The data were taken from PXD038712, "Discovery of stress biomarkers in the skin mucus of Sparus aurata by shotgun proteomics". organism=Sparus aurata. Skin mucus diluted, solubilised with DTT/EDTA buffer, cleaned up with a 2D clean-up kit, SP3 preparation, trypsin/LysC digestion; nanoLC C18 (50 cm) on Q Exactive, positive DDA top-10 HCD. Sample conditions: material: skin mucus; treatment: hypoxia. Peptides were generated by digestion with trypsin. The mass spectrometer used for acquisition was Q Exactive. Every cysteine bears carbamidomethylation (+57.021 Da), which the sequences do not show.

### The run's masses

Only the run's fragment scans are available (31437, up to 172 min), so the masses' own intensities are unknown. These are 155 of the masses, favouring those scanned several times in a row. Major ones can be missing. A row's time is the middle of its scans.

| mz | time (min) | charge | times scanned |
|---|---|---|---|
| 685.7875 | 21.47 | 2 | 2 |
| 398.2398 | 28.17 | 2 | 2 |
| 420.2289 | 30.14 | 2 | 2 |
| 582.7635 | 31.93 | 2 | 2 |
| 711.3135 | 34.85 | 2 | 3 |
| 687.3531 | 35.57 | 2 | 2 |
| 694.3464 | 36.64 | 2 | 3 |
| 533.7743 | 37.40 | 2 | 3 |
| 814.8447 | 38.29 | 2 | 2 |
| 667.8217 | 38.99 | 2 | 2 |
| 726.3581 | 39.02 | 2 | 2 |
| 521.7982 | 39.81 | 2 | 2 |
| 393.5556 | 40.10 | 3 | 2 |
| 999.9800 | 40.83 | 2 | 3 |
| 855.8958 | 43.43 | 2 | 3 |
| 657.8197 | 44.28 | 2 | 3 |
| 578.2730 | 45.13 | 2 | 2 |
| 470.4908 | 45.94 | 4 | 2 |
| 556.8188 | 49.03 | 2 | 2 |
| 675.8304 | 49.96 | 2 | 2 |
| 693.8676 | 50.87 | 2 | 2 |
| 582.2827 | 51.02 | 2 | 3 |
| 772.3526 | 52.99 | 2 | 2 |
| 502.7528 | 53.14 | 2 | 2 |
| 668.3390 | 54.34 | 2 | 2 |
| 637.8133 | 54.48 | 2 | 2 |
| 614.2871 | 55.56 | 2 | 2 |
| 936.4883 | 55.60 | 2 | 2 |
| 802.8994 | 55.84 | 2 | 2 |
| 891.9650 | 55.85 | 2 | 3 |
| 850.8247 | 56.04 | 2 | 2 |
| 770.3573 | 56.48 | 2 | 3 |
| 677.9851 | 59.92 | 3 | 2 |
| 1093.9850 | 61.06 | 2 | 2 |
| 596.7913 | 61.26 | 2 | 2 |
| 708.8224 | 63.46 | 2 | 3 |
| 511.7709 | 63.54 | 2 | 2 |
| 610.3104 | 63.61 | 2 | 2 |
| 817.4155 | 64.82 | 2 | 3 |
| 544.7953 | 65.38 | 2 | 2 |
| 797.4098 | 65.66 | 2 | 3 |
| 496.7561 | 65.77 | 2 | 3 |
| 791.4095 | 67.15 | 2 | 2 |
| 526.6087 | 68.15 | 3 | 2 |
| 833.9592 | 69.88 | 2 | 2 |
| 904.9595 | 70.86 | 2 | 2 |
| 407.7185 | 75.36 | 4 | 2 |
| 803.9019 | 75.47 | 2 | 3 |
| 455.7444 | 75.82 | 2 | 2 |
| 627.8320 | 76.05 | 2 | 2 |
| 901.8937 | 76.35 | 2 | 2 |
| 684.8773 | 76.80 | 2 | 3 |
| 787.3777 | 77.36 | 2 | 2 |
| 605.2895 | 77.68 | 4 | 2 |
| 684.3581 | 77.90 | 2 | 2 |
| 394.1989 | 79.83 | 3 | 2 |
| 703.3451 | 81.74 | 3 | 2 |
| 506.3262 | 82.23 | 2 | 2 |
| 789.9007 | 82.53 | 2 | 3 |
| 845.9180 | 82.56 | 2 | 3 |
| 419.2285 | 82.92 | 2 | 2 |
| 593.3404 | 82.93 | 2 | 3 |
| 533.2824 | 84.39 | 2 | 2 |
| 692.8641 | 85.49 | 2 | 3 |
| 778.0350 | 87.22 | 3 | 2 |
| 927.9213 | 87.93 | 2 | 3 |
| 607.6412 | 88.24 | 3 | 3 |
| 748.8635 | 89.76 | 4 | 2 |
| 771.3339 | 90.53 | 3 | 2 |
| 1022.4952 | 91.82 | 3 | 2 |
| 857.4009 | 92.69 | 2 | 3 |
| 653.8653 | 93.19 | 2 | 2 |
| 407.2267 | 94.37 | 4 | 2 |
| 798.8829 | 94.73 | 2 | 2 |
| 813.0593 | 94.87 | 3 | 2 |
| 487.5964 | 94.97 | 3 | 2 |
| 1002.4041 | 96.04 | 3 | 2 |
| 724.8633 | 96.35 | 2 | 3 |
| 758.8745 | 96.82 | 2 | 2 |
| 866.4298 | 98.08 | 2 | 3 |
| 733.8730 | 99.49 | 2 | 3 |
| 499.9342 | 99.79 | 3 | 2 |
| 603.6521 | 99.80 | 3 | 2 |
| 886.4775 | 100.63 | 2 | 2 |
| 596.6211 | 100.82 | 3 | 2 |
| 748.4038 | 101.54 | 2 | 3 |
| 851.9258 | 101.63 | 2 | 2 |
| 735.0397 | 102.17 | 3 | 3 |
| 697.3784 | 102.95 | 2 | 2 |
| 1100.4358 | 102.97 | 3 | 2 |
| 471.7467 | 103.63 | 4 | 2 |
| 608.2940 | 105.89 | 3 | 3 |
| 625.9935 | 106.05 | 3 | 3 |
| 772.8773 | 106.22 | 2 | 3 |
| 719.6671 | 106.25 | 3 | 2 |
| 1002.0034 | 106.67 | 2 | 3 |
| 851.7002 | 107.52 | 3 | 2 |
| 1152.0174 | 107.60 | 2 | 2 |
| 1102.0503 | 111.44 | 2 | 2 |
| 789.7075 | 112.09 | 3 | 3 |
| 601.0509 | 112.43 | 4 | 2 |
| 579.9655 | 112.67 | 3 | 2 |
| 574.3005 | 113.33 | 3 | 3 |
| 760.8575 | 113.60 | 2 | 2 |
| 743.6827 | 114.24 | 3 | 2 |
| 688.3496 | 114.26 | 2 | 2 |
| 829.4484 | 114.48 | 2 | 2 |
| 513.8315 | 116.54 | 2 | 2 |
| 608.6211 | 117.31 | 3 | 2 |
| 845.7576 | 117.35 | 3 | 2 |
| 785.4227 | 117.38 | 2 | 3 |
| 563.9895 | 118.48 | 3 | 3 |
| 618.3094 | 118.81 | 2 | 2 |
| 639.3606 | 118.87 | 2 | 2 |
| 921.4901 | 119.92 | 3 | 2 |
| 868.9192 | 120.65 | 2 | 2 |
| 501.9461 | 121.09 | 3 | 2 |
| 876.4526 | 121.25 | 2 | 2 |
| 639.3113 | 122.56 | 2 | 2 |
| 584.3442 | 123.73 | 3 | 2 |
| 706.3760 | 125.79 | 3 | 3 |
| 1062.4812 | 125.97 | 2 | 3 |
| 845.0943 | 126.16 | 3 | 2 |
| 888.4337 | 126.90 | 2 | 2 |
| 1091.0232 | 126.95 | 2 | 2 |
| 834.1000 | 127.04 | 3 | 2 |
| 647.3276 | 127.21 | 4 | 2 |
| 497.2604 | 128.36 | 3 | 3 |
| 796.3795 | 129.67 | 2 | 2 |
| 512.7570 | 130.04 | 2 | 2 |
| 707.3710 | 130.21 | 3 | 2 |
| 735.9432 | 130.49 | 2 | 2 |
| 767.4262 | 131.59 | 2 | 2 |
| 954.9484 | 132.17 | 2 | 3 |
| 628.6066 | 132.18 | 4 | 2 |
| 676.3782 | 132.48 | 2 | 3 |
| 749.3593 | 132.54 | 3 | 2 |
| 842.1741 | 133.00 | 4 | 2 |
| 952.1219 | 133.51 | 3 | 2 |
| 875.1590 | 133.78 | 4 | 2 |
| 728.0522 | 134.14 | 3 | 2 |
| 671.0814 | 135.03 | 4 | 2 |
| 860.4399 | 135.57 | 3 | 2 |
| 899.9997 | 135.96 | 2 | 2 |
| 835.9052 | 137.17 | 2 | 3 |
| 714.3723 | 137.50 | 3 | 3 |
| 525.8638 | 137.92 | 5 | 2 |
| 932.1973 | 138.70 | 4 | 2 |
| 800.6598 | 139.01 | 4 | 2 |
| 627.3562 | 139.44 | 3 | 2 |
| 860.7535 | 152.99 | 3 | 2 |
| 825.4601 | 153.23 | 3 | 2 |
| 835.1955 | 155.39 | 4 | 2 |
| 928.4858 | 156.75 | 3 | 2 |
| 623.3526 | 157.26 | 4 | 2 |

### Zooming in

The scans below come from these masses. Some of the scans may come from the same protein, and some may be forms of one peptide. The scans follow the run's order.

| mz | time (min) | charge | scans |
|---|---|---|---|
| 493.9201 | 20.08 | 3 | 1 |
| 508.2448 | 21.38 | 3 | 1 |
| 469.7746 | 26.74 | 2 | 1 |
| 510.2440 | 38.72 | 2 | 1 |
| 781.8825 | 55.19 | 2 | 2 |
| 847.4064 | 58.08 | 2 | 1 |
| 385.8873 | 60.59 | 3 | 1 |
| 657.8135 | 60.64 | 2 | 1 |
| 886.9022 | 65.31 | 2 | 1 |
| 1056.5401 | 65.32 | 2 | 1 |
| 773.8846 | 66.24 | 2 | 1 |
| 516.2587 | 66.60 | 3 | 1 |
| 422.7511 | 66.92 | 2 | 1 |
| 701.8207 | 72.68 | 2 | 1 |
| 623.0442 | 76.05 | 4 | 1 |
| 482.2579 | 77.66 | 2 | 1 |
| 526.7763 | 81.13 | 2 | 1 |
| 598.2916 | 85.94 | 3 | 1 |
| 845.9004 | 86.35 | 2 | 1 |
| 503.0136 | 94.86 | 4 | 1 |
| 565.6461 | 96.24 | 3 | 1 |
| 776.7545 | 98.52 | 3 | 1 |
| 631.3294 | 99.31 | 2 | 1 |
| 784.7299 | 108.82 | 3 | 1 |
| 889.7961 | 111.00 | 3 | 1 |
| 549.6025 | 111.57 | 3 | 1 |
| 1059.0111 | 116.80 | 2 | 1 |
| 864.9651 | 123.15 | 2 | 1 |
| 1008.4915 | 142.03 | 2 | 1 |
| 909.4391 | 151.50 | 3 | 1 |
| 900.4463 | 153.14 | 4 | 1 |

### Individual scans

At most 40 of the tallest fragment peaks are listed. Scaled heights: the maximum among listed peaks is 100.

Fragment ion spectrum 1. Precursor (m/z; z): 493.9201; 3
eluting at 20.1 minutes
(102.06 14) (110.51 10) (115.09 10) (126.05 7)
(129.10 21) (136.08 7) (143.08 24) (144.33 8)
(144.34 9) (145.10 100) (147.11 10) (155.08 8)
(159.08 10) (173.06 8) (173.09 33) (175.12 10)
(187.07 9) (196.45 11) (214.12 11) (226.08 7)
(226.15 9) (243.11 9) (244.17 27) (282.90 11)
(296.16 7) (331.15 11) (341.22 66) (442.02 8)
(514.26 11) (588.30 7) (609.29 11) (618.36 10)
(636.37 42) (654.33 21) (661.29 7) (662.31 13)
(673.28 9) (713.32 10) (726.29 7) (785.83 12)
Fragment ions: imm. E (102.06); y1-H2O (129.10); a2 (145.10); y1 (147.11); b2-H2O (155.08); AD-CO internal (159.08); DG internal (173.06); b2 (173.09); AD internal (187.07); y2-H2O (226.15); NQ internal (243.11); y2 (244.17); PPT internal (296.16); y3 (341.22); y11-NH3(2+) (588.30); y6-H2O (618.36); y6 (636.37); y12(2+) (654.33)
ID: TADGENQKPPTPPK
Match confidence: 90%
Source protein: MICAL-like 1a (micall1a, A0A671XRK6)

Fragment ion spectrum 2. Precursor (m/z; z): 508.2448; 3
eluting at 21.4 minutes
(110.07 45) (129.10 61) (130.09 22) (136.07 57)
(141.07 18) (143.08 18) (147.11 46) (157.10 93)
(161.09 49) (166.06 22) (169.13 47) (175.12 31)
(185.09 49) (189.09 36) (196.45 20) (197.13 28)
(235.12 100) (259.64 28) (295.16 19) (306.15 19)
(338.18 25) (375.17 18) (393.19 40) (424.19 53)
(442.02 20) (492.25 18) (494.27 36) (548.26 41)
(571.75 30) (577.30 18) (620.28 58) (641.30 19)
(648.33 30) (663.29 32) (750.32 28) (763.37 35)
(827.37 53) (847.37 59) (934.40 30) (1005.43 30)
Fragment ions: imm. H (110.07); y1-H2O (129.10); y1-NH3 (130.09); y1 (147.11); a2 (157.10); PV-CO internal (169.13); b2 (185.09); PV internal (197.13); PH internal (235.12); b5(2+) (259.64); b6(2+) (295.16); PHA internal (306.15); PHAS internal (393.19); y8(2+) (424.19); y5 (548.26); y11(2+) (571.75); y12(2+) (620.28); y6 (663.29); y7 (750.32); y8 (847.37); y9 (934.40); y10 (1005.43)
ID: SPVPHASPSDSDQAK
Match confidence: 99%
Source protein: MICAL-like 1a (micall1a, A0A671XRK6)

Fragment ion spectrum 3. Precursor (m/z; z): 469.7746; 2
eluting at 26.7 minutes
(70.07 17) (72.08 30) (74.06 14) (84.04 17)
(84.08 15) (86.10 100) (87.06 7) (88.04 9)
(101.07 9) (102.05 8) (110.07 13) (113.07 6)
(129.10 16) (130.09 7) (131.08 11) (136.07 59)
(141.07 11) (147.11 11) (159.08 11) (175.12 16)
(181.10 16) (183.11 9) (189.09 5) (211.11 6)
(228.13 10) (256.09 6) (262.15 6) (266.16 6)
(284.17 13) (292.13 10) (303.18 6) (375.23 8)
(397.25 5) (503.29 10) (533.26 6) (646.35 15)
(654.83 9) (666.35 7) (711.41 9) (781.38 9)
Fragment ions: imm. V (72.08); imm. T (74.06); imm. K-NH3 (84.08); imm. L/I (86.10); imm. N (87.06); imm. H (110.07); y1-H2O (129.10); y1-NH3 (130.09); y1 (147.11); b2-NH3 (211.11); b2 (228.13); y2-H2O (266.16); y2 (284.17); y3 (397.25); y6 (711.41)
ID: LNTNVLHK
Match confidence: 99%
Source protein: 26S proteasome non-ATPase regulatory subunit 3 (PSMD3, A0A671WHM3)

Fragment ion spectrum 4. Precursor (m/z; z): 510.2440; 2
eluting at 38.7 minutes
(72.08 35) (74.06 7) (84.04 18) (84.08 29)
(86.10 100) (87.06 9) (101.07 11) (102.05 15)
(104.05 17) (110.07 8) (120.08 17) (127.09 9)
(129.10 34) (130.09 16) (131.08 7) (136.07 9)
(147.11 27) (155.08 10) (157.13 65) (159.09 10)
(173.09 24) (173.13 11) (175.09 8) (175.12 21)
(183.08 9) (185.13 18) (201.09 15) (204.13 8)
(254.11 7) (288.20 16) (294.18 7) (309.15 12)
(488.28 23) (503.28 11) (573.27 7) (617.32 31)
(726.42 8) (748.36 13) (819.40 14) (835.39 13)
Fragment ions: imm. E-H2O (84.04); imm. L/I (86.10); a1 (102.05); imm. M (104.05); a2 (173.09); y1 (175.12); b2-H2O (183.08); b2 (201.09); b3-H2O (254.11); y2 (288.20); y4 (488.28); y5 (617.32); y6 (748.36); y7 (819.40)
ID: EAAMEAELR
Match confidence: 99%
Source protein: Transcription elongation regulator 1 (TCERG1, A0A671VM59)

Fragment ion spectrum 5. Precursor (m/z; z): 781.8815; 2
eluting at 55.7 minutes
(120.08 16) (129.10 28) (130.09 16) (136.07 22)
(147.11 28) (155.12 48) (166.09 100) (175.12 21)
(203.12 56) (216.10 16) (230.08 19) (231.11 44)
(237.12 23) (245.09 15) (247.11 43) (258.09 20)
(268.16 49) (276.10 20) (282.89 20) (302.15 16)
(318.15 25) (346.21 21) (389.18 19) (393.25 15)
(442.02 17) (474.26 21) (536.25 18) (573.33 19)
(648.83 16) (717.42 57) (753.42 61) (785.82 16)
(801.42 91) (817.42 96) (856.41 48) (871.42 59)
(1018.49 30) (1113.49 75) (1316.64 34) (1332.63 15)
Fragment ions: y1-H2O (129.10); y1-NH3 (130.09); y1 (147.11); b2 (247.11); b3 (318.15); y3 (346.21); y4 (474.26); y5 (573.33); y7 (801.42); y12 (1316.64)
ID: VM(+15.99)ATDEVPMVQAQK
Match confidence: 90%
Alternative assignments: VMATDEVPM(+15.99)VQAQK (10%)
Same sequence; the site is what is uncertain.
Source protein: Filamin B (FLNB, A0A671XU40)

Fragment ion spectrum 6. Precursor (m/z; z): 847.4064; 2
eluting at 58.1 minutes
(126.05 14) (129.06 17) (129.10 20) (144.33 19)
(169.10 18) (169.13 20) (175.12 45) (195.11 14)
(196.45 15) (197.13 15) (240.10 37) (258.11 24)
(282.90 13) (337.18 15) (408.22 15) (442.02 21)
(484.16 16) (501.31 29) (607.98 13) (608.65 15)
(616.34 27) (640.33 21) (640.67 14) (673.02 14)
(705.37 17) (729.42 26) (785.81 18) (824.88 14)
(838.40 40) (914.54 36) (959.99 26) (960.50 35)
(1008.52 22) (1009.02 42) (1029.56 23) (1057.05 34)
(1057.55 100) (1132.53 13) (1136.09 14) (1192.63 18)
Fragment ions: y1 (175.12); b2-H2O (240.10); b2 (258.11); b4-H2O (484.16); y4 (501.31); y5 (616.34); y6 (729.42); precursor-H2O(2+) (838.40); y8 (914.54); y9 (1029.56); y10 (1192.63)
ID: EQEDYDGKIDNIVR
Match confidence: 99%
Source protein: Keratin, type II cytoskeletal 8 (LOC115577207, A0A671WU88) (or a close relative)

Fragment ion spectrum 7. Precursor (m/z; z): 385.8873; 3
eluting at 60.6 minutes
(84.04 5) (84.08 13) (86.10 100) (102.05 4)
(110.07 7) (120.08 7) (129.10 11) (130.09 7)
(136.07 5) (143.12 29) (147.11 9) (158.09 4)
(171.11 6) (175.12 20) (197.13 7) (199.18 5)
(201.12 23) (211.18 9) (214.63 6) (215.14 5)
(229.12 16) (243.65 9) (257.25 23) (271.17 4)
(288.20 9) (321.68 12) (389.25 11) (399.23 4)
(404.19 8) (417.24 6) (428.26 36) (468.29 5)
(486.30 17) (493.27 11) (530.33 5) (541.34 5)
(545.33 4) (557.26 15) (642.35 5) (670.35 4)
Fragment ions: imm. L/I (86.10); a2 (143.12); y1-NH3 (158.09); b2 (171.11); y1 (175.12); TL-H2O internal (197.13); ID-CO internal (201.12); TL internal (215.14); ID internal (229.12); y4(2+) (243.65); y2-NH3 (271.17); y2 (288.20); y3 (389.25); y4-H2O (468.29); y4 (486.30); y8(2+) (493.27); b5 (557.26); a6 (642.35); b6 (670.35)
ID: GIDRDLPTLR
Match confidence: 99%
Source protein: N-acetyltaurine hydrolase (PTER, A0A671VWX0)

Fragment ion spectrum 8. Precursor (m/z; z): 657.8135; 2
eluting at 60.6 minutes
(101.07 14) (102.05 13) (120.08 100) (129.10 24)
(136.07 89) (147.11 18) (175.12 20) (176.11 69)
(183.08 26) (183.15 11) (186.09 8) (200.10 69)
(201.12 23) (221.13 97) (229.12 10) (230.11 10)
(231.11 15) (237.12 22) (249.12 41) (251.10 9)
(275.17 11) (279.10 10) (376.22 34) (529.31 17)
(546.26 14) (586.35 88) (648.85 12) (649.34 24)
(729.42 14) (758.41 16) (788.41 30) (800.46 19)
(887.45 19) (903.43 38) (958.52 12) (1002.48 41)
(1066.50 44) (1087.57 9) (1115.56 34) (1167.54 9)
Fragment ions: imm. Q (101.07); imm. F (120.08); y1-H2O (129.10); imm. Y (136.07); y1 (147.11); a2 (221.13); TQ internal (230.11); b2-H2O (231.11); b2 (249.12); YD-CO internal (251.10); y2 (275.17); YD internal (279.10); y3 (376.22); y5 (586.35); y7 (788.41); y8 (903.43); y9 (1066.50); y10 (1167.54)
ID: FTYDSDPITQK
Match confidence: 99%
Source protein: Signal transducer and activator of transcription (STAT1, A0A671XHP9)
Further peaks fit a co-eluting peptide: AQIDEVLQNER/2 at m/z 657.84, with y1 (175.12); b2 (200.10); y4 (546.26); y6 (758.41); y7 (887.45); y8 (1002.48); y9 (1115.56)

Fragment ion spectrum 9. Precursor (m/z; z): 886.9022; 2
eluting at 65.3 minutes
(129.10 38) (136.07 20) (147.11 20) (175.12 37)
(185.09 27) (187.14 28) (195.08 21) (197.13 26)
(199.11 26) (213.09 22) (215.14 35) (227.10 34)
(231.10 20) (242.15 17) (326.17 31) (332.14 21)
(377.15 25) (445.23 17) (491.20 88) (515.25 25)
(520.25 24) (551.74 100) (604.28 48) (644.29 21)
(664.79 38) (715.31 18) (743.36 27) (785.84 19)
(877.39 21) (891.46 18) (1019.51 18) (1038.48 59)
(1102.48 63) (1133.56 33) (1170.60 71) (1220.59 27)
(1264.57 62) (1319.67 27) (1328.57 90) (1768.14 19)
Fragment ions: y1 (175.12); a2 (187.14); b2-H2O (197.13); TP internal (199.11); TE-H2O internal (213.09); b2 (215.14); PE internal (227.10); TE internal (231.10); b3-H2O (326.17); TET internal (332.14); b4 (445.23); y4 (515.25); y9(2+) (551.74); y5 (644.29); y11(2+) (664.79); y12(2+) (715.31); y6 (743.36); y9-CH4SO (1038.48); y9 (1102.48); y11-CH4SO (1264.57); y11 (1328.57)
ID: LTETPEPM(+15.99)DVENPER
Match confidence: 99%
Source protein: Signal transducer and activator of transcription (STAT1, A0A671XHP9)

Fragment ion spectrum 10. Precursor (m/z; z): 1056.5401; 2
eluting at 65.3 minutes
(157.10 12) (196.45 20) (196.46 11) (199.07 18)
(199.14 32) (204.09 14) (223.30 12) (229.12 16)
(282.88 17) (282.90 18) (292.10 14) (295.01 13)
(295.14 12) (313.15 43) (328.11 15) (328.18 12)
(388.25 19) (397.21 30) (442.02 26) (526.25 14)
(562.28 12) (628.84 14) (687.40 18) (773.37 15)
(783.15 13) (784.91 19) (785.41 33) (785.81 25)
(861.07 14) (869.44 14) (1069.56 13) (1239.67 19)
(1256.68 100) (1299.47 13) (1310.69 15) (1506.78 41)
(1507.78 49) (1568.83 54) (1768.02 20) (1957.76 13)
Fragment ions: b2 (199.14); PSQ-H2O internal (295.14); PSQ internal (313.15); b3 (328.18); y4 (388.25); b4-H2O (397.21); b5-H2O (526.25); y13(2+) (628.84); y7 (687.40); y16(2+) (784.91); y16(2+)+i (785.41); y13 (1256.68); y16 (1568.83)
ID: VVESEPSQPSQTGVEAVAAVK
Match confidence: 90%
Source protein: MICAL-like 1a (micall1a, A0A671XRK6)

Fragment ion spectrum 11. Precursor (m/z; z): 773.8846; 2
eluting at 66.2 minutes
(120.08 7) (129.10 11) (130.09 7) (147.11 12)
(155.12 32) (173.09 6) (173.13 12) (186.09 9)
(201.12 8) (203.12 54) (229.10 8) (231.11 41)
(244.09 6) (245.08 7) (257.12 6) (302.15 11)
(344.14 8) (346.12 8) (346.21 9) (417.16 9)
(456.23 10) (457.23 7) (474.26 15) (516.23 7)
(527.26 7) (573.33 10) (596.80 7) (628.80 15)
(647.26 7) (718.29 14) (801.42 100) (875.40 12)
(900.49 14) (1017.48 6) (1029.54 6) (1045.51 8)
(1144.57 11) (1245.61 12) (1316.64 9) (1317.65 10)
Compared with scan 5, the neutral mass is about 15.99 Da lighter. Shared peaks include scan 5's y1, y3, y4, y5, y7 and y12. Shifted by that mass: that scan's b2 to 231.11, b3 to 302.15.
Fragment ions: y1-H2O (129.10); y1-NH3 (130.09); y1 (147.11); AT internal (173.09); a2 (203.12); PM internal (229.10); b2 (231.11); DE internal (245.08); b3 (302.15); DEV internal (344.14); TDE internal (346.12); y3 (346.21); ATDE internal (417.16); PMVQ internal (456.23); y4-NH3 (457.23); y4 (474.26); PMVQA internal (527.26); y5 (573.33); b6 (647.26); y7 (801.42); y8 (900.49); y9 (1029.54); y10 (1144.57); y11 (1245.61); y12 (1316.64); y12+i (1317.65)
ID: VMATDEVPMVQAQK
Match confidence: 99%
Source protein: Filamin B (FLNB, A0A671XU40)

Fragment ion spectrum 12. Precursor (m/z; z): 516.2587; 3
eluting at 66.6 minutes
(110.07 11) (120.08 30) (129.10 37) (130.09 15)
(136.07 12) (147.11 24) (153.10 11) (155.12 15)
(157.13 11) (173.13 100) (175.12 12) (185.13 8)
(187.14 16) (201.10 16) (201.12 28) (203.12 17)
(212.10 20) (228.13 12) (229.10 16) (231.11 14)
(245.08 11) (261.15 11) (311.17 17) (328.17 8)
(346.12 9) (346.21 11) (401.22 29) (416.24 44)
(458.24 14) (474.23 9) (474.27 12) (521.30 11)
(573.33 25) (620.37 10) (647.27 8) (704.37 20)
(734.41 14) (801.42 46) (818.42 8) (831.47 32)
The same neutral mass as scan 11, at another charge and at about the same time. Recurring here: scan 11's b2, b6, y1, y3, y4, y5 and y7.
Fragment ions: y1-H2O (129.10); y1-NH3 (130.09); y1 (147.11); a2 (203.12); b2 (231.11); VPM internal (328.17); TDE internal (346.12); y3 (346.21); y7(2+) (401.22); y4 (474.27); y5 (573.33); b6 (647.27); y6 (704.37); y7 (801.42)
ID: VMATDEVPMVQAQK
Match confidence: 99%
Source protein: Filamin B (FLNB, A0A671XU40)

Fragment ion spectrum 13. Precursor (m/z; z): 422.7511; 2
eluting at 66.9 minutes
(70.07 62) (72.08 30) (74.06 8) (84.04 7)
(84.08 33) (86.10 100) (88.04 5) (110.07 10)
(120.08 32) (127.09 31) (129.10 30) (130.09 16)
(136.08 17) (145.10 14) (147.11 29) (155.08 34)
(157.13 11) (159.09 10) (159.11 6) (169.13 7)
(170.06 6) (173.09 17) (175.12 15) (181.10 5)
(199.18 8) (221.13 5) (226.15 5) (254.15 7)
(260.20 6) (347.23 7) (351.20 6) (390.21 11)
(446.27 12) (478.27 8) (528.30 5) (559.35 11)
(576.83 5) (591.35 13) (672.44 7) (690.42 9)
Fragment ions: imm. P (70.07); imm. V (72.08); imm. K-NH3 (84.08); imm. L/I (86.10); a2 (127.09); y1-H2O (129.10); y1-NH3 (130.09); y1 (147.11); b2 (155.08); a3 (226.15); b3 (254.15); y2 (260.20); y3 (347.23); y4 (478.27); y5 (591.35); y6 (690.42)
ID: GPVLMSLK
Match confidence: 99%
Source protein: Coronin (CORO2A, A0A671WN44)

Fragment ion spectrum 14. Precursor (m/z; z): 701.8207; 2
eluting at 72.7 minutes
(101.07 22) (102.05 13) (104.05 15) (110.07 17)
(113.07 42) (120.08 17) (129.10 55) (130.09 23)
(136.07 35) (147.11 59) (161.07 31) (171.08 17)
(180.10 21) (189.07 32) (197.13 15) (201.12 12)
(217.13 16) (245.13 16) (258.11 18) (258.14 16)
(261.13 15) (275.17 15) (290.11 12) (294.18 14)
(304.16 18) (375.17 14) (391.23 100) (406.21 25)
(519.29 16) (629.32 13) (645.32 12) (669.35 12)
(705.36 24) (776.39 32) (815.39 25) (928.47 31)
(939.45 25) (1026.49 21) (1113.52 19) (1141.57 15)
Fragment ions: imm. Q (101.07); imm. M (104.05); y1-H2O (129.10); y1-NH3 (130.09); imm. Y (136.07); y1 (147.11); a2 (161.07); b2 (189.07); AAD internal (258.11); y2-NH3 (258.14); y2 (275.17); b3 (290.11); y3 (406.21); y4 (519.29); y6 (705.36); y7 (776.39); y8 (939.45); y9 (1026.49); y10 (1113.52)
ID: GMTSSYAADIMQK
Match confidence: 99%
Source protein: Ribosomal protein S6 kinase (RPS6KA4, A0A671U4D1)

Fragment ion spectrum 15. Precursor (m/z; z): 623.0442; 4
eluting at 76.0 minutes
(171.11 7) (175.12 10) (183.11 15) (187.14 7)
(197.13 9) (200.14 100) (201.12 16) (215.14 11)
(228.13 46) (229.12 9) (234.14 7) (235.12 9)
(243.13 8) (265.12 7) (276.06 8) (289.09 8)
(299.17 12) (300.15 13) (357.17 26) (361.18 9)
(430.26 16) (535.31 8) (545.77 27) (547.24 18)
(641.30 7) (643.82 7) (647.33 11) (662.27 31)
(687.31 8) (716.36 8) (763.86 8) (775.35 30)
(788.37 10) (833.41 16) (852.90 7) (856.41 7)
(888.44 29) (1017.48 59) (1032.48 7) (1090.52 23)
Fragment ions: a2 (200.14); b2 (228.13); b3 (299.17); y9(2+) (545.77); y11(2+) (643.82); b6 (687.31); y13-NH3(2+) (763.86); y7 (856.41); y9 (1090.52)
ID: NIALCDVCQEPVPHSDLQEHK
Match confidence: 90%
Source protein: TRAF-type zinc finger domain-containing protein 1 (trafd1, A0A671UX26)
Further peaks fit a co-eluting peptide: NIELLDADEGR/2 at m/z 622.81, with y1 (175.12); b3 (357.17); y3 (361.18); y5 (547.24); y6 (662.27); y7 (775.35); y8 (888.44); y9 (1017.48)

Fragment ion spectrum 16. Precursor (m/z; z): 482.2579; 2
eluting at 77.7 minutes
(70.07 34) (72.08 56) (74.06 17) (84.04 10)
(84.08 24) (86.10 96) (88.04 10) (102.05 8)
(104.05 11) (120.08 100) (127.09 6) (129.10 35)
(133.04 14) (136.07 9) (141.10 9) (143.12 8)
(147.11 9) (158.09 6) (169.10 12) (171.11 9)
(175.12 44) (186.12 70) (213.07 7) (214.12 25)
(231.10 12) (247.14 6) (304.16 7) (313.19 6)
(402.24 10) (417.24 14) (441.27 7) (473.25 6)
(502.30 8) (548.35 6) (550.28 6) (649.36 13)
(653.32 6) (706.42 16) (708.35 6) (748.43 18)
Fragment ions: imm. P (70.07); imm. T (74.06); imm. L/I (86.10); imm. F (120.08); a1 (133.04); y1-NH3 (158.09); y1 (175.12); y7(2+) (402.24); precursor-H2O(2+) (473.25); y4 (548.35); y6 (706.42)
ID: CPGTFLLR
Match confidence: 98%
Source protein: Signal transducer and activator of transcription (STAT1, A0A671XHP9)

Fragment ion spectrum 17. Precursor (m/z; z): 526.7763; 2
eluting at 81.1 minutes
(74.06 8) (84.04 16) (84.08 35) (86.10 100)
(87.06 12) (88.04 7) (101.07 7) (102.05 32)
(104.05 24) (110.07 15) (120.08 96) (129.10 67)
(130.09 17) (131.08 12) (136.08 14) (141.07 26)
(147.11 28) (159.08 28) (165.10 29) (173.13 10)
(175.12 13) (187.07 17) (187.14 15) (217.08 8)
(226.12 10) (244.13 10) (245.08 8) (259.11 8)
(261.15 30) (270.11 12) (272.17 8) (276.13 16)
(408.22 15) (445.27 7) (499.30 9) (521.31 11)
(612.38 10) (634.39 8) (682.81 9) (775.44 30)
Fragment ions: imm. E-H2O (84.04); imm. K-NH3 (84.08); imm. L/I (86.10); imm. N (87.06); imm. E (102.05); imm. M (104.05); imm. F (120.08); y1-H2O (129.10); y1-NH3 (130.09); a2 (131.08); b2-H2O (141.07); y1 (147.11); b2 (159.08); SE internal (217.08); y2-NH3 (244.13); y2 (261.15); b3-H2O (270.11); y3 (408.22); y4 (521.31); y5 (634.39)
ID: ASEMLLFNK
Match confidence: 99%
Source protein: Enoyl-CoA delta isomerase 2 (ECI2, A0A671YF58)

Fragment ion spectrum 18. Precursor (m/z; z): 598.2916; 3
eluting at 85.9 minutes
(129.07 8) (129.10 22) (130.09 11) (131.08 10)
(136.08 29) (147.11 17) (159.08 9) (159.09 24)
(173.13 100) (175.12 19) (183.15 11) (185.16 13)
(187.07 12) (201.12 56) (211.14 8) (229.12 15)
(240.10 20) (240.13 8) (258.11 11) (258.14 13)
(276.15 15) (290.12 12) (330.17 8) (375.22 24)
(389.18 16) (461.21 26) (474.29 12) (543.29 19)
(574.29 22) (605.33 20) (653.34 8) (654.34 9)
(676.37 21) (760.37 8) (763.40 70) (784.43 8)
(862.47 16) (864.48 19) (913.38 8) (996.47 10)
Fragment ions: y1-H2O (129.10); y1-NH3 (130.09); GT-CO internal (131.08); y1 (147.11); GT internal (159.08); a2 (173.13); EG internal (187.07); b2 (201.12); VE internal (229.12); EQ-H2O internal (240.10); EQ internal (258.11); y2-H2O (258.14); y2 (276.15); SAM internal (290.12); b3 (330.17); y3 (375.22); VSAM internal (389.18); y4 (474.29); y5 (605.33); y6 (676.37); y7 (763.40); y8 (862.47); b9-H2O (913.38)
ID: SIEQEGEGTVSAMVVEK
Match confidence: 99%
Source protein: Signal transducer and activator of transcription (STAT1, A0A671XHP9)

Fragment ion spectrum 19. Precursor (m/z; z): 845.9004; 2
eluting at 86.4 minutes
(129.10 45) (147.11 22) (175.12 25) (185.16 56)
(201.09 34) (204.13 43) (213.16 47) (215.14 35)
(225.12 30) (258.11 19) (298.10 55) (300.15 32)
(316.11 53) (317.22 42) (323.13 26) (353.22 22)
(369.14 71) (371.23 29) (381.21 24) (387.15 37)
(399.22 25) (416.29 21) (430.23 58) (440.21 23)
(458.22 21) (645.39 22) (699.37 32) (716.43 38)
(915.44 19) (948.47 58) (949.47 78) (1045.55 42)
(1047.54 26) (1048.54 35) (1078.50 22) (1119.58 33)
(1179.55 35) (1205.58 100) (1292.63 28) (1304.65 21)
Fragment ions: y1-H2O (129.10); y1 (147.11); y2 (204.13); GEA internal (258.11); b3-H2O (298.10); b3 (316.11); y3 (317.22); b4-H2O (369.14); b4 (387.15); y4 (416.29); y6 (645.39); y7 (716.43); y10 (1045.55); y11 (1205.58); y12 (1304.65)
ID: EGEAVCDDVATQVLGK
Match confidence: 99%
Source protein: 5'-3' exoribonuclease 1 (XRN1, A0A671WIT7)
Further peaks fit a co-eluting peptide: ELGVITYDTPTAPGEK/2 at m/z 845.93, with b3 (300.15); b4 (399.22); y4 (430.23); y7 (699.37); y9 (915.44); y10 (1078.50); y11 (1179.55); y12 (1292.63)

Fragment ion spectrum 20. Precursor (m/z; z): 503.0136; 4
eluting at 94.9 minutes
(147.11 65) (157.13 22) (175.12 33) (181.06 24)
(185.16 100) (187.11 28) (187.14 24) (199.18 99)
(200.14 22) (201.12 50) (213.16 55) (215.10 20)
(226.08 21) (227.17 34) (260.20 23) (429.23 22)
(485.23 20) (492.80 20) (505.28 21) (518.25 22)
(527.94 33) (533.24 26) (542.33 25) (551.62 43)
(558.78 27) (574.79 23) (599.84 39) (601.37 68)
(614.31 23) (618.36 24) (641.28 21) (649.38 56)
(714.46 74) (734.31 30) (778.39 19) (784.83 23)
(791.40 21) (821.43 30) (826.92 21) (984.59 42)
Fragment ions: y1 (147.11); b2-H2O (226.08); y2 (260.20); y7-H2O(2+) (429.23); b5 (485.23); y4 (505.28); y13(3+) (527.94); y14(3+) (551.62); y5 (618.36); y13(2+) (791.40); y14(2+) (826.92)
ID: QDLAGQIRDHQELMNLK
Match confidence: 90%
Source protein: Keratin, type II cytoskeletal 8 (LOC115577207, A0A671WU88) (or a close relative)

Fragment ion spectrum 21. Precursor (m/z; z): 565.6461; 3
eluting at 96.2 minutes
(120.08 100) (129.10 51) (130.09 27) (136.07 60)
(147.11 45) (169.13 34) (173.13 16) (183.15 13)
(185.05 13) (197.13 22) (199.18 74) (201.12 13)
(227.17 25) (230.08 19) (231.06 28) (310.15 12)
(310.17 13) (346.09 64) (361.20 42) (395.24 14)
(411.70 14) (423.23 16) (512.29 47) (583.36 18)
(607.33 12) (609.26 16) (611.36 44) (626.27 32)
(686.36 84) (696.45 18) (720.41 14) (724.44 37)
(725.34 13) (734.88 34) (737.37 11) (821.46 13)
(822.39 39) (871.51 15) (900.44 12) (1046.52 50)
Fragment ions: y1-H2O (129.10); y1-NH3 (130.09); y1 (147.11); a2 (199.18); b2 (227.17); TAH internal (310.15); LTAH internal (423.23); y5 (609.26); y13(2+) (734.88); y9 (1046.52)
ID: LLLTAHPNLLSCNTK
Match confidence: 90%
Source protein: Ankyrin repeat and sterile alpha motif domain containing 1A (ANKS1A, A0A671Y574)

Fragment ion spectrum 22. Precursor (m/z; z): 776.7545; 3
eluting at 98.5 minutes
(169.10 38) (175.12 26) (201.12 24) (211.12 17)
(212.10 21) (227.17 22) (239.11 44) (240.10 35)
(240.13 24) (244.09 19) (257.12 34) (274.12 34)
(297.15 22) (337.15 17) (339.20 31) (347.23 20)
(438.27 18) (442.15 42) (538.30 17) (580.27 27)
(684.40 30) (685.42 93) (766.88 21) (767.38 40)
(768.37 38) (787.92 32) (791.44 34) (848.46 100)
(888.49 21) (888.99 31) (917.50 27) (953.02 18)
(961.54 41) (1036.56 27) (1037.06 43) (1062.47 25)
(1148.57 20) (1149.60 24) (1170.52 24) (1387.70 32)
Fragment ions: b2-H2O (239.11); b2-NH3 (240.10); PAA internal (240.13); b2 (257.12); QPA internal (297.15); b3-NH3 (337.15); PLQ internal (339.20); y3 (347.23); PLQV internal (438.27); y6 (685.42); y14(2+) (791.44); y16(2+) (888.49); y16(2+)+i (888.99); y20(2+) (1036.56); y20(2+)+i (1037.06)
ID: QQPAAGPPIGSHNQFIPLQVTK
Match confidence: 90%
Source protein: 5'-3' exoribonuclease 1 (XRN1, A0A671WIT7)

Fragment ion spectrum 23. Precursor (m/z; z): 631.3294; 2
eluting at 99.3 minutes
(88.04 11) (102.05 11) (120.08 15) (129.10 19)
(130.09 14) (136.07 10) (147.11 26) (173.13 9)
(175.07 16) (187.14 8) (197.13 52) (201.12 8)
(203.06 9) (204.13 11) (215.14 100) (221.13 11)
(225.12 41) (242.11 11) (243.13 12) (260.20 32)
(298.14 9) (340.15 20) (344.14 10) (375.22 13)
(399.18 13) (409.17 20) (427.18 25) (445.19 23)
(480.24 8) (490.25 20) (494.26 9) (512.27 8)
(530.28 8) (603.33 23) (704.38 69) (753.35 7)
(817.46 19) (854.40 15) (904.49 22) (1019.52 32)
Fragment ions: imm. D (88.04); a1 (102.05); y1-H2O (129.10); y1-NH3 (130.09); y1 (147.11); SL-CO internal (173.13); DS-CO internal (175.07); SL internal (201.12); DS internal (203.06); a2 (215.14); b2-H2O (225.12); b2 (243.13); y2 (260.20); b3-H2O (340.15); LDD internal (344.14); y3 (375.22); b4-H2O (427.18); b4 (445.19); y4 (490.25); y5 (603.33); y6 (704.38); y7 (817.46); y8 (904.49); y9 (1019.52)
ID: ELDSLTLDDIK
Match confidence: 99%
Source protein: 26S proteasome non-ATPase regulatory subunit 3 (PSMD3, A0A671WHM3)

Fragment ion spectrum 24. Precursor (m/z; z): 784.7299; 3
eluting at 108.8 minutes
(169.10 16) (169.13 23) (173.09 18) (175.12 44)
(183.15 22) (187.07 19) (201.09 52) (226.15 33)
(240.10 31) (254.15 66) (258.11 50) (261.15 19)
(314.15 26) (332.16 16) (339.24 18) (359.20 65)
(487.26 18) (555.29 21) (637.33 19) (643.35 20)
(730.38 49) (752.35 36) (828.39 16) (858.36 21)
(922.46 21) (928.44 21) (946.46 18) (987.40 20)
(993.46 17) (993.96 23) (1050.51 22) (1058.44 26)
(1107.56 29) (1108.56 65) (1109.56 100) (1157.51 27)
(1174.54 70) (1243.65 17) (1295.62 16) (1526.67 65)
Fragment ions: a3 (226.15); b3 (254.15); y2 (261.15); LMS-H2O internal (314.15); LMS internal (332.16); LKP internal (339.24); y7 (858.36); y8 (987.40); y18(2+) (993.46); y18(2+)+i (993.96); y9 (1058.44); y10 (1157.51); y14 (1526.67)
ID: GPVLMSLKPGSQVAESYSEMNK
Match confidence: 90%
Source protein: Coronin (CORO2A, A0A671WN44)
Further peaks fit a co-eluting peptide: EQFGSNPFSALGGNSESGVQPSR/3 at m/z 784.70, with y1 (175.12); b2 (258.11); y3 (359.20); y4 (487.26); y6 (643.35); y7 (730.38); y12 (1174.54)

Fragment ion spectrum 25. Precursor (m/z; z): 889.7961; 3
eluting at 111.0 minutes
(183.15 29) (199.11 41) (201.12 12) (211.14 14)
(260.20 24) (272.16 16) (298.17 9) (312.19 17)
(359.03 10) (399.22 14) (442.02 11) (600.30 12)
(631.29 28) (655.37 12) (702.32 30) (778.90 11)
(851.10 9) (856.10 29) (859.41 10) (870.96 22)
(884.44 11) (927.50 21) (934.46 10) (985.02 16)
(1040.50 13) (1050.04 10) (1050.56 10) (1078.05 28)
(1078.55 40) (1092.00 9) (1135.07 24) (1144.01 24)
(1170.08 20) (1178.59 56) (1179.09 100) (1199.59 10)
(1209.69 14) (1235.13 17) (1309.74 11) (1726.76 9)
Fragment ions: PI-CO internal (183.15); b2 (199.11); IS internal (201.12); PI internal (211.14); y2 (260.20); PIS internal (298.17); b3 (312.19); b4 (399.22); y11(2+) (655.37); y13(2+) (778.90); y23(3+) (856.10); y15(2+) (870.96); y16(2+) (927.50); y17(2+) (985.02); y19(2+) (1078.05); y19(2+)+i (1078.55); y20(2+) (1135.07); y21-NH3(2+) (1170.08); y21(2+) (1178.59); y21(2+)+i (1179.09); y22(2+) (1235.13); y11 (1309.74)
ID: TPISNGEDLALCSPPRTENELLLK
Match confidence: 90%
Source protein: Coronin (CORO2A, A0A671WN44)

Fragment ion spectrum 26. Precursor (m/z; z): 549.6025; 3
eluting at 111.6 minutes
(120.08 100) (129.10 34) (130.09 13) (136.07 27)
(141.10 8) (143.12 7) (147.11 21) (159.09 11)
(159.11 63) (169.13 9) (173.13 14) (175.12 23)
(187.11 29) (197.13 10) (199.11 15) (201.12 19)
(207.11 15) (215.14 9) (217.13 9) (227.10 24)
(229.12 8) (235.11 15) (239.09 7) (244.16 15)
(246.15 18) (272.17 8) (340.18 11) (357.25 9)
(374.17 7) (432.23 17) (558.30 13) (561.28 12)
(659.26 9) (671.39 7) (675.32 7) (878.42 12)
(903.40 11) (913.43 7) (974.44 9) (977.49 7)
Fragment ions: imm. F (120.08); imm. W (159.09); a2 (159.11); y1 (175.12); b2 (187.11); PE-CO internal (199.11); PE internal (227.10); y2 (246.15); PEL internal (340.18); FPE internal (374.17); y3 (432.23); y4 (561.28); y5 (675.32); y7 (903.40); y8 (974.44)
ID: SVFPELANNNEWAR
Match confidence: 99%
Source protein: 26S proteasome non-ATPase regulatory subunit 3 (PSMD3, A0A671WHM3)

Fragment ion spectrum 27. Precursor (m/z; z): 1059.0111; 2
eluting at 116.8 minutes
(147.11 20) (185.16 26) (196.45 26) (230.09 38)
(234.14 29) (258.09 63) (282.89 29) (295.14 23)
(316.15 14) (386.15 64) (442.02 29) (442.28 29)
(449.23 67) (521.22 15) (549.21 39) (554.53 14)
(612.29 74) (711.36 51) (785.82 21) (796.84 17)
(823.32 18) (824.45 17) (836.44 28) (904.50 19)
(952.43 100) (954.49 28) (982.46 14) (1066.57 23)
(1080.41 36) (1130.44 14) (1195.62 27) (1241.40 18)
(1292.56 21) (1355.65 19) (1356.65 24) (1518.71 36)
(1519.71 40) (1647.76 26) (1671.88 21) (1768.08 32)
Fragment ions: y1 (147.11); a2 (185.16); PC-CO internal (230.09); y2 (234.14); PC internal (258.09); PCQ internal (386.15); y4 (449.23); PCQY internal (549.21); y5 (612.29); y6 (711.36); y7 (824.45); y15(2+) (952.43); y9 (1066.57); y10 (1195.62); b10 (1292.56); y11 (1355.65); y11+i (1356.65); y12 (1518.71); y12+i (1519.71)
ID: LVPCQYCELEIVYSQSK with an M+1 precursor
Match confidence: 99%
Source protein: TRAF-type zinc finger domain-containing protein 1 (trafd1, A0A671UX26)

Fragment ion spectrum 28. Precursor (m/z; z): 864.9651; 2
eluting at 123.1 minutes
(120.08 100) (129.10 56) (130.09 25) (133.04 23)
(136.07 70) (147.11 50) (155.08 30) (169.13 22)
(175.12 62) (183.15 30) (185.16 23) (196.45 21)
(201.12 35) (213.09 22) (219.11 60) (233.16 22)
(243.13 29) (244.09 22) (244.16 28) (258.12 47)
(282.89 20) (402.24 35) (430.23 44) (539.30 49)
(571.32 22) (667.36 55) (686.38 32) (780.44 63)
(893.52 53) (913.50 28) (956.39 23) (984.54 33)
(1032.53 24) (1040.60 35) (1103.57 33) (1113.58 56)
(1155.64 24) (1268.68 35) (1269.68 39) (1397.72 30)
Fragment ions: imm. F (120.08); y1 (175.12); b2 (219.11); y3 (402.24); y4 (539.30); y5 (667.36); y6 (780.44); y7 (893.52); y8 (1040.60); y10 (1268.68); y10+i (1269.68); y11 (1397.72)
ID: FALENNFLLQHNIR
Match confidence: 99%
Source protein: Signal transducer and activator of transcription (STAT1, A0A671XHP9)

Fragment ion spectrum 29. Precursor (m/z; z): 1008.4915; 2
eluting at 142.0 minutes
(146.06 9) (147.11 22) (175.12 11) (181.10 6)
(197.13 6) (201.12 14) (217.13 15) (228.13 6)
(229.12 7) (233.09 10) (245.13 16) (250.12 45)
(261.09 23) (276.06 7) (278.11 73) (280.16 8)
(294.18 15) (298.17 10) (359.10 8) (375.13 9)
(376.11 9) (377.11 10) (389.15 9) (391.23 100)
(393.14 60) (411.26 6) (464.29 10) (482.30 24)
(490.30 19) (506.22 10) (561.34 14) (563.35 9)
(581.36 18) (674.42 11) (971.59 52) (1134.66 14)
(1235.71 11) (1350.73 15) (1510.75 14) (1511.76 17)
Fragment ions: y1 (147.11); VP internal (197.13); TV internal (201.12); PF-CO internal (217.13); DL internal (229.12); PF internal (245.13); a2 (250.12); b2-NH3 (261.09); CD internal (276.06); b2 (278.11); PTV-H2O internal (280.16); y2 (294.18); PTV internal (298.17); CDT-H2O internal (359.10); b3-H2O (375.13); b3-NH3 (376.11); CDT internal (377.11); DLC internal (389.15); y3 (391.23); b3 (393.14); PTVL internal (411.26); PTVLA internal (482.30); y4 (490.30); b4 (506.22); y5 (561.34); PTVLAV internal (581.36); y6 (674.42); y9 (971.59); y10 (1134.66); y11 (1235.71); y12 (1350.73); y13 (1510.75); y13+i (1511.76)
ID: NYDLCDTYPTVLAVPFK
Match confidence: 99%
Source protein: Myotubularin (MTM1, A0A671WI66)

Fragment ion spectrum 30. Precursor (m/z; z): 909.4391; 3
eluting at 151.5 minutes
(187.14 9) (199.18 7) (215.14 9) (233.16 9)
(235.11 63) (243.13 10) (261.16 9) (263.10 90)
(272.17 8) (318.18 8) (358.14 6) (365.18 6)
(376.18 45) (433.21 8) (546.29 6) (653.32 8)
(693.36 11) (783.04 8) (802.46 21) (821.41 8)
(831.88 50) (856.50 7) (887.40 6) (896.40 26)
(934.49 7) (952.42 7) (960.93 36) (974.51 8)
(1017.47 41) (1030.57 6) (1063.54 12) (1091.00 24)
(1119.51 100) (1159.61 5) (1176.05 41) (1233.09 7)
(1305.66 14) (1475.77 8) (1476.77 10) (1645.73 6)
Fragment ions: LE-CO internal (215.14); FL-CO internal (233.16); a2 (235.11); LE internal (243.13); FL internal (261.16); b2 (263.10); y2 (272.17); LGF internal (318.18); EPM internal (358.14); b3 (376.18); b5 (546.29); y11(2+) (653.32); b6 (693.36); y6 (802.46); y14(2+) (831.88); y15-H2O(2+) (887.40); y15(2+) (896.40); y16-NH3(2+) (952.42); y16(2+) (960.93); y8 (974.51); y17(2+) (1017.47); y18(2+) (1091.00); y19(2+) (1119.51); y20(2+) (1176.05); y14-NH3 (1645.73)
ID: DFLLGFLEEPMEMAEGDVQFRPR
Match confidence: 99%
Source protein: 26S proteasome non-ATPase regulatory subunit 3 (PSMD3, A0A671WHM3)

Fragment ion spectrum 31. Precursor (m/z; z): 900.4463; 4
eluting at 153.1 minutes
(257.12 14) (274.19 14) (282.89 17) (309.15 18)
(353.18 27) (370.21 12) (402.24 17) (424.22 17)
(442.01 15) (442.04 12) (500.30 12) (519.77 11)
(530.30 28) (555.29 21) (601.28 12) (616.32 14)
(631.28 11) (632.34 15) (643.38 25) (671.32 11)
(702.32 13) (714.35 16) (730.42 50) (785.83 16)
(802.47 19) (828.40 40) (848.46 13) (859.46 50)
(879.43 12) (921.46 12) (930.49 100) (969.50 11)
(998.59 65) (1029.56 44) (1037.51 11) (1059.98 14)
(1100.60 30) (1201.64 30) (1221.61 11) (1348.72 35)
Fragment ions: b2 (257.12); y2 (274.19); PPN internal (309.15); b3-NH3 (353.18); b3 (370.21); y3 (402.24); b4-NH3 (424.22); y4 (530.30); b5 (601.28); y5 (643.38); b6 (714.35); y6 (730.42); b8 (828.40); y7 (859.46); y8 (930.49); y9 (1029.56); y10 (1100.60); y11 (1201.64); y12 (1348.72)
ID: QQIACIGGPPNACVDQLQNWFTAVAESLQQVR
Match confidence: 99%
Source protein: Signal transducer and activator of transcription (STAT1, A0A671XHP9)

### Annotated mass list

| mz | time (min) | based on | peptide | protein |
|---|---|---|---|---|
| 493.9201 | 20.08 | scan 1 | TADGENQKPPTPPK | micall1a |
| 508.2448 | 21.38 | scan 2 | SPVPHASPSDSDQAK | micall1a |
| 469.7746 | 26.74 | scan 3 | LNTNVLHK | PSMD3 |
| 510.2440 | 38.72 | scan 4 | EAAMEAELR | TCERG1 |
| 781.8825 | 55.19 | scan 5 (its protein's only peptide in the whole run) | VM(+15.99)ATDEVPMVQAQK (site uncertain) | FLNB (rests on one peptide) |
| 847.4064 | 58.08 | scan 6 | EQEDYDGKIDNIVR | Keratin, type II cytoskeletal 8 (A0A671WU88) (or a close relative) |
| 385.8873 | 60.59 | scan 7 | GIDRDLPTLR | PTER |
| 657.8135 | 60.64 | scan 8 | FTYDSDPITQK | STAT1 |
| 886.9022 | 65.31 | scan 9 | LTETPEPM(+15.99)DVENPER | STAT1 |
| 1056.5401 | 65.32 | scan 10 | VVESEPSQPSQTGVEAVAAVK | micall1a |
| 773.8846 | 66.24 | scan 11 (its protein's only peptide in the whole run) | VMATDEVPMVQAQK | FLNB (rests on one peptide) |
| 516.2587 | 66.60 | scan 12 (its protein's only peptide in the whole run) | VMATDEVPMVQAQK | FLNB (rests on one peptide) |
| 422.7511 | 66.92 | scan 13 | GPVLMSLK | CORO2A |
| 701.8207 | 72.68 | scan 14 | GMTSSYAADIMQK | RPS6KA4 |
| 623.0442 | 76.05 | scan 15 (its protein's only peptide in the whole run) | NIALCDVCQEPVPHSDLQEHK | trafd1 (rests on one peptide) |
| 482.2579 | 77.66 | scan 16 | CPGTFLLR | STAT1 |
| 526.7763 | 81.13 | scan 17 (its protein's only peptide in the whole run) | ASEMLLFNK | ECI2 (rests on one peptide) |
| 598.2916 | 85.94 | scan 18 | SIEQEGEGTVSAMVVEK | STAT1 |
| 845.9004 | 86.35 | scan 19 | EGEAVCDDVATQVLGK | XRN1 |
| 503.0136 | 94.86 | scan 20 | QDLAGQIRDHQELMNLK | Keratin, type II cytoskeletal 8 (A0A671WU88) (or a close relative) |
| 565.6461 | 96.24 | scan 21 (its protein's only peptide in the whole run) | LLLTAHPNLLSCNTK | ANKS1A (rests on one peptide) |
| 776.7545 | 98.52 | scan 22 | QQPAAGPPIGSHNQFIPLQVTK | XRN1 |
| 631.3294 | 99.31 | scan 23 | ELDSLTLDDIK | PSMD3 |
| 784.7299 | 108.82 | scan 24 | GPVLMSLKPGSQVAESYSEMNK | CORO2A |
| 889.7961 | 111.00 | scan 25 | TPISNGEDLALCSPPRTENELLLK | CORO2A |
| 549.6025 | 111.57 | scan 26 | SVFPELANNNEWAR | PSMD3 |
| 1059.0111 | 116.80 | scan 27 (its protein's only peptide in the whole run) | LVPCQYCELEIVYSQSK with an M+1 precursor | trafd1 (rests on one peptide) |
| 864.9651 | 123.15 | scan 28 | FALENNFLLQHNIR | STAT1 |
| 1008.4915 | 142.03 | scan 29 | NYDLCDTYPTVLAVPFK | MTM1 |
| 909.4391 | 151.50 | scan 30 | DFLLGFLEEPMEMAEGDVQFRPR | PSMD3 |
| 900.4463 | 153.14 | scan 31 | QQIACIGGPPNACVDQLQNWFTAVAESLQQVR | STAT1 |

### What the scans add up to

- Scans 1, 2 and 10: 3 peptides of MICAL-like 1a (micall1a, A0A671XRK6). These scans cover residues 142-162, 253-267 and 390-403 of its 928 residues.
- Scans 3, 23, 26 and 30: 4 peptides of 26S proteasome non-ATPase regulatory subunit 3 (PSMD3, A0A671WHM3). These scans cover residues 50-60, 92-99, 113-135 and 259-272 of its 519 residues.
- Scans 6 and 20: 2 peptides of Keratin, type II cytoskeletal 8 (LOC115577207, A0A671WU88). These scans cover residues 74-87 and 311-327 of its 434 residues.
- Scans 8, 9, 16, 18, 28 and 31: 6 peptides of Signal transducer and activator of transcription (STAT1, A0A671XHP9). These scans cover residues 71-84, 121-137, 241-272, 285-295, 592-599 and 680-694 of its 763 residues.
- Scans 13, 24 and 25: 3 peptides of Coronin (CORO2A, A0A671WN44). These scans cover residues 403-424 and 470-493 of its 535 residues.
- Scans 15 and 27: 2 peptides of TRAF-type zinc finger domain-containing protein 1 (trafd1, A0A671UX26). These scans cover residues 31-51 and 83-99 of its 575 residues.
- Scans 19 and 22: 2 peptides of 5'-3' exoribonuclease 1 (XRN1, A0A671WIT7). These scans cover residues 682-697 and 1525-1546 of its 1658 residues.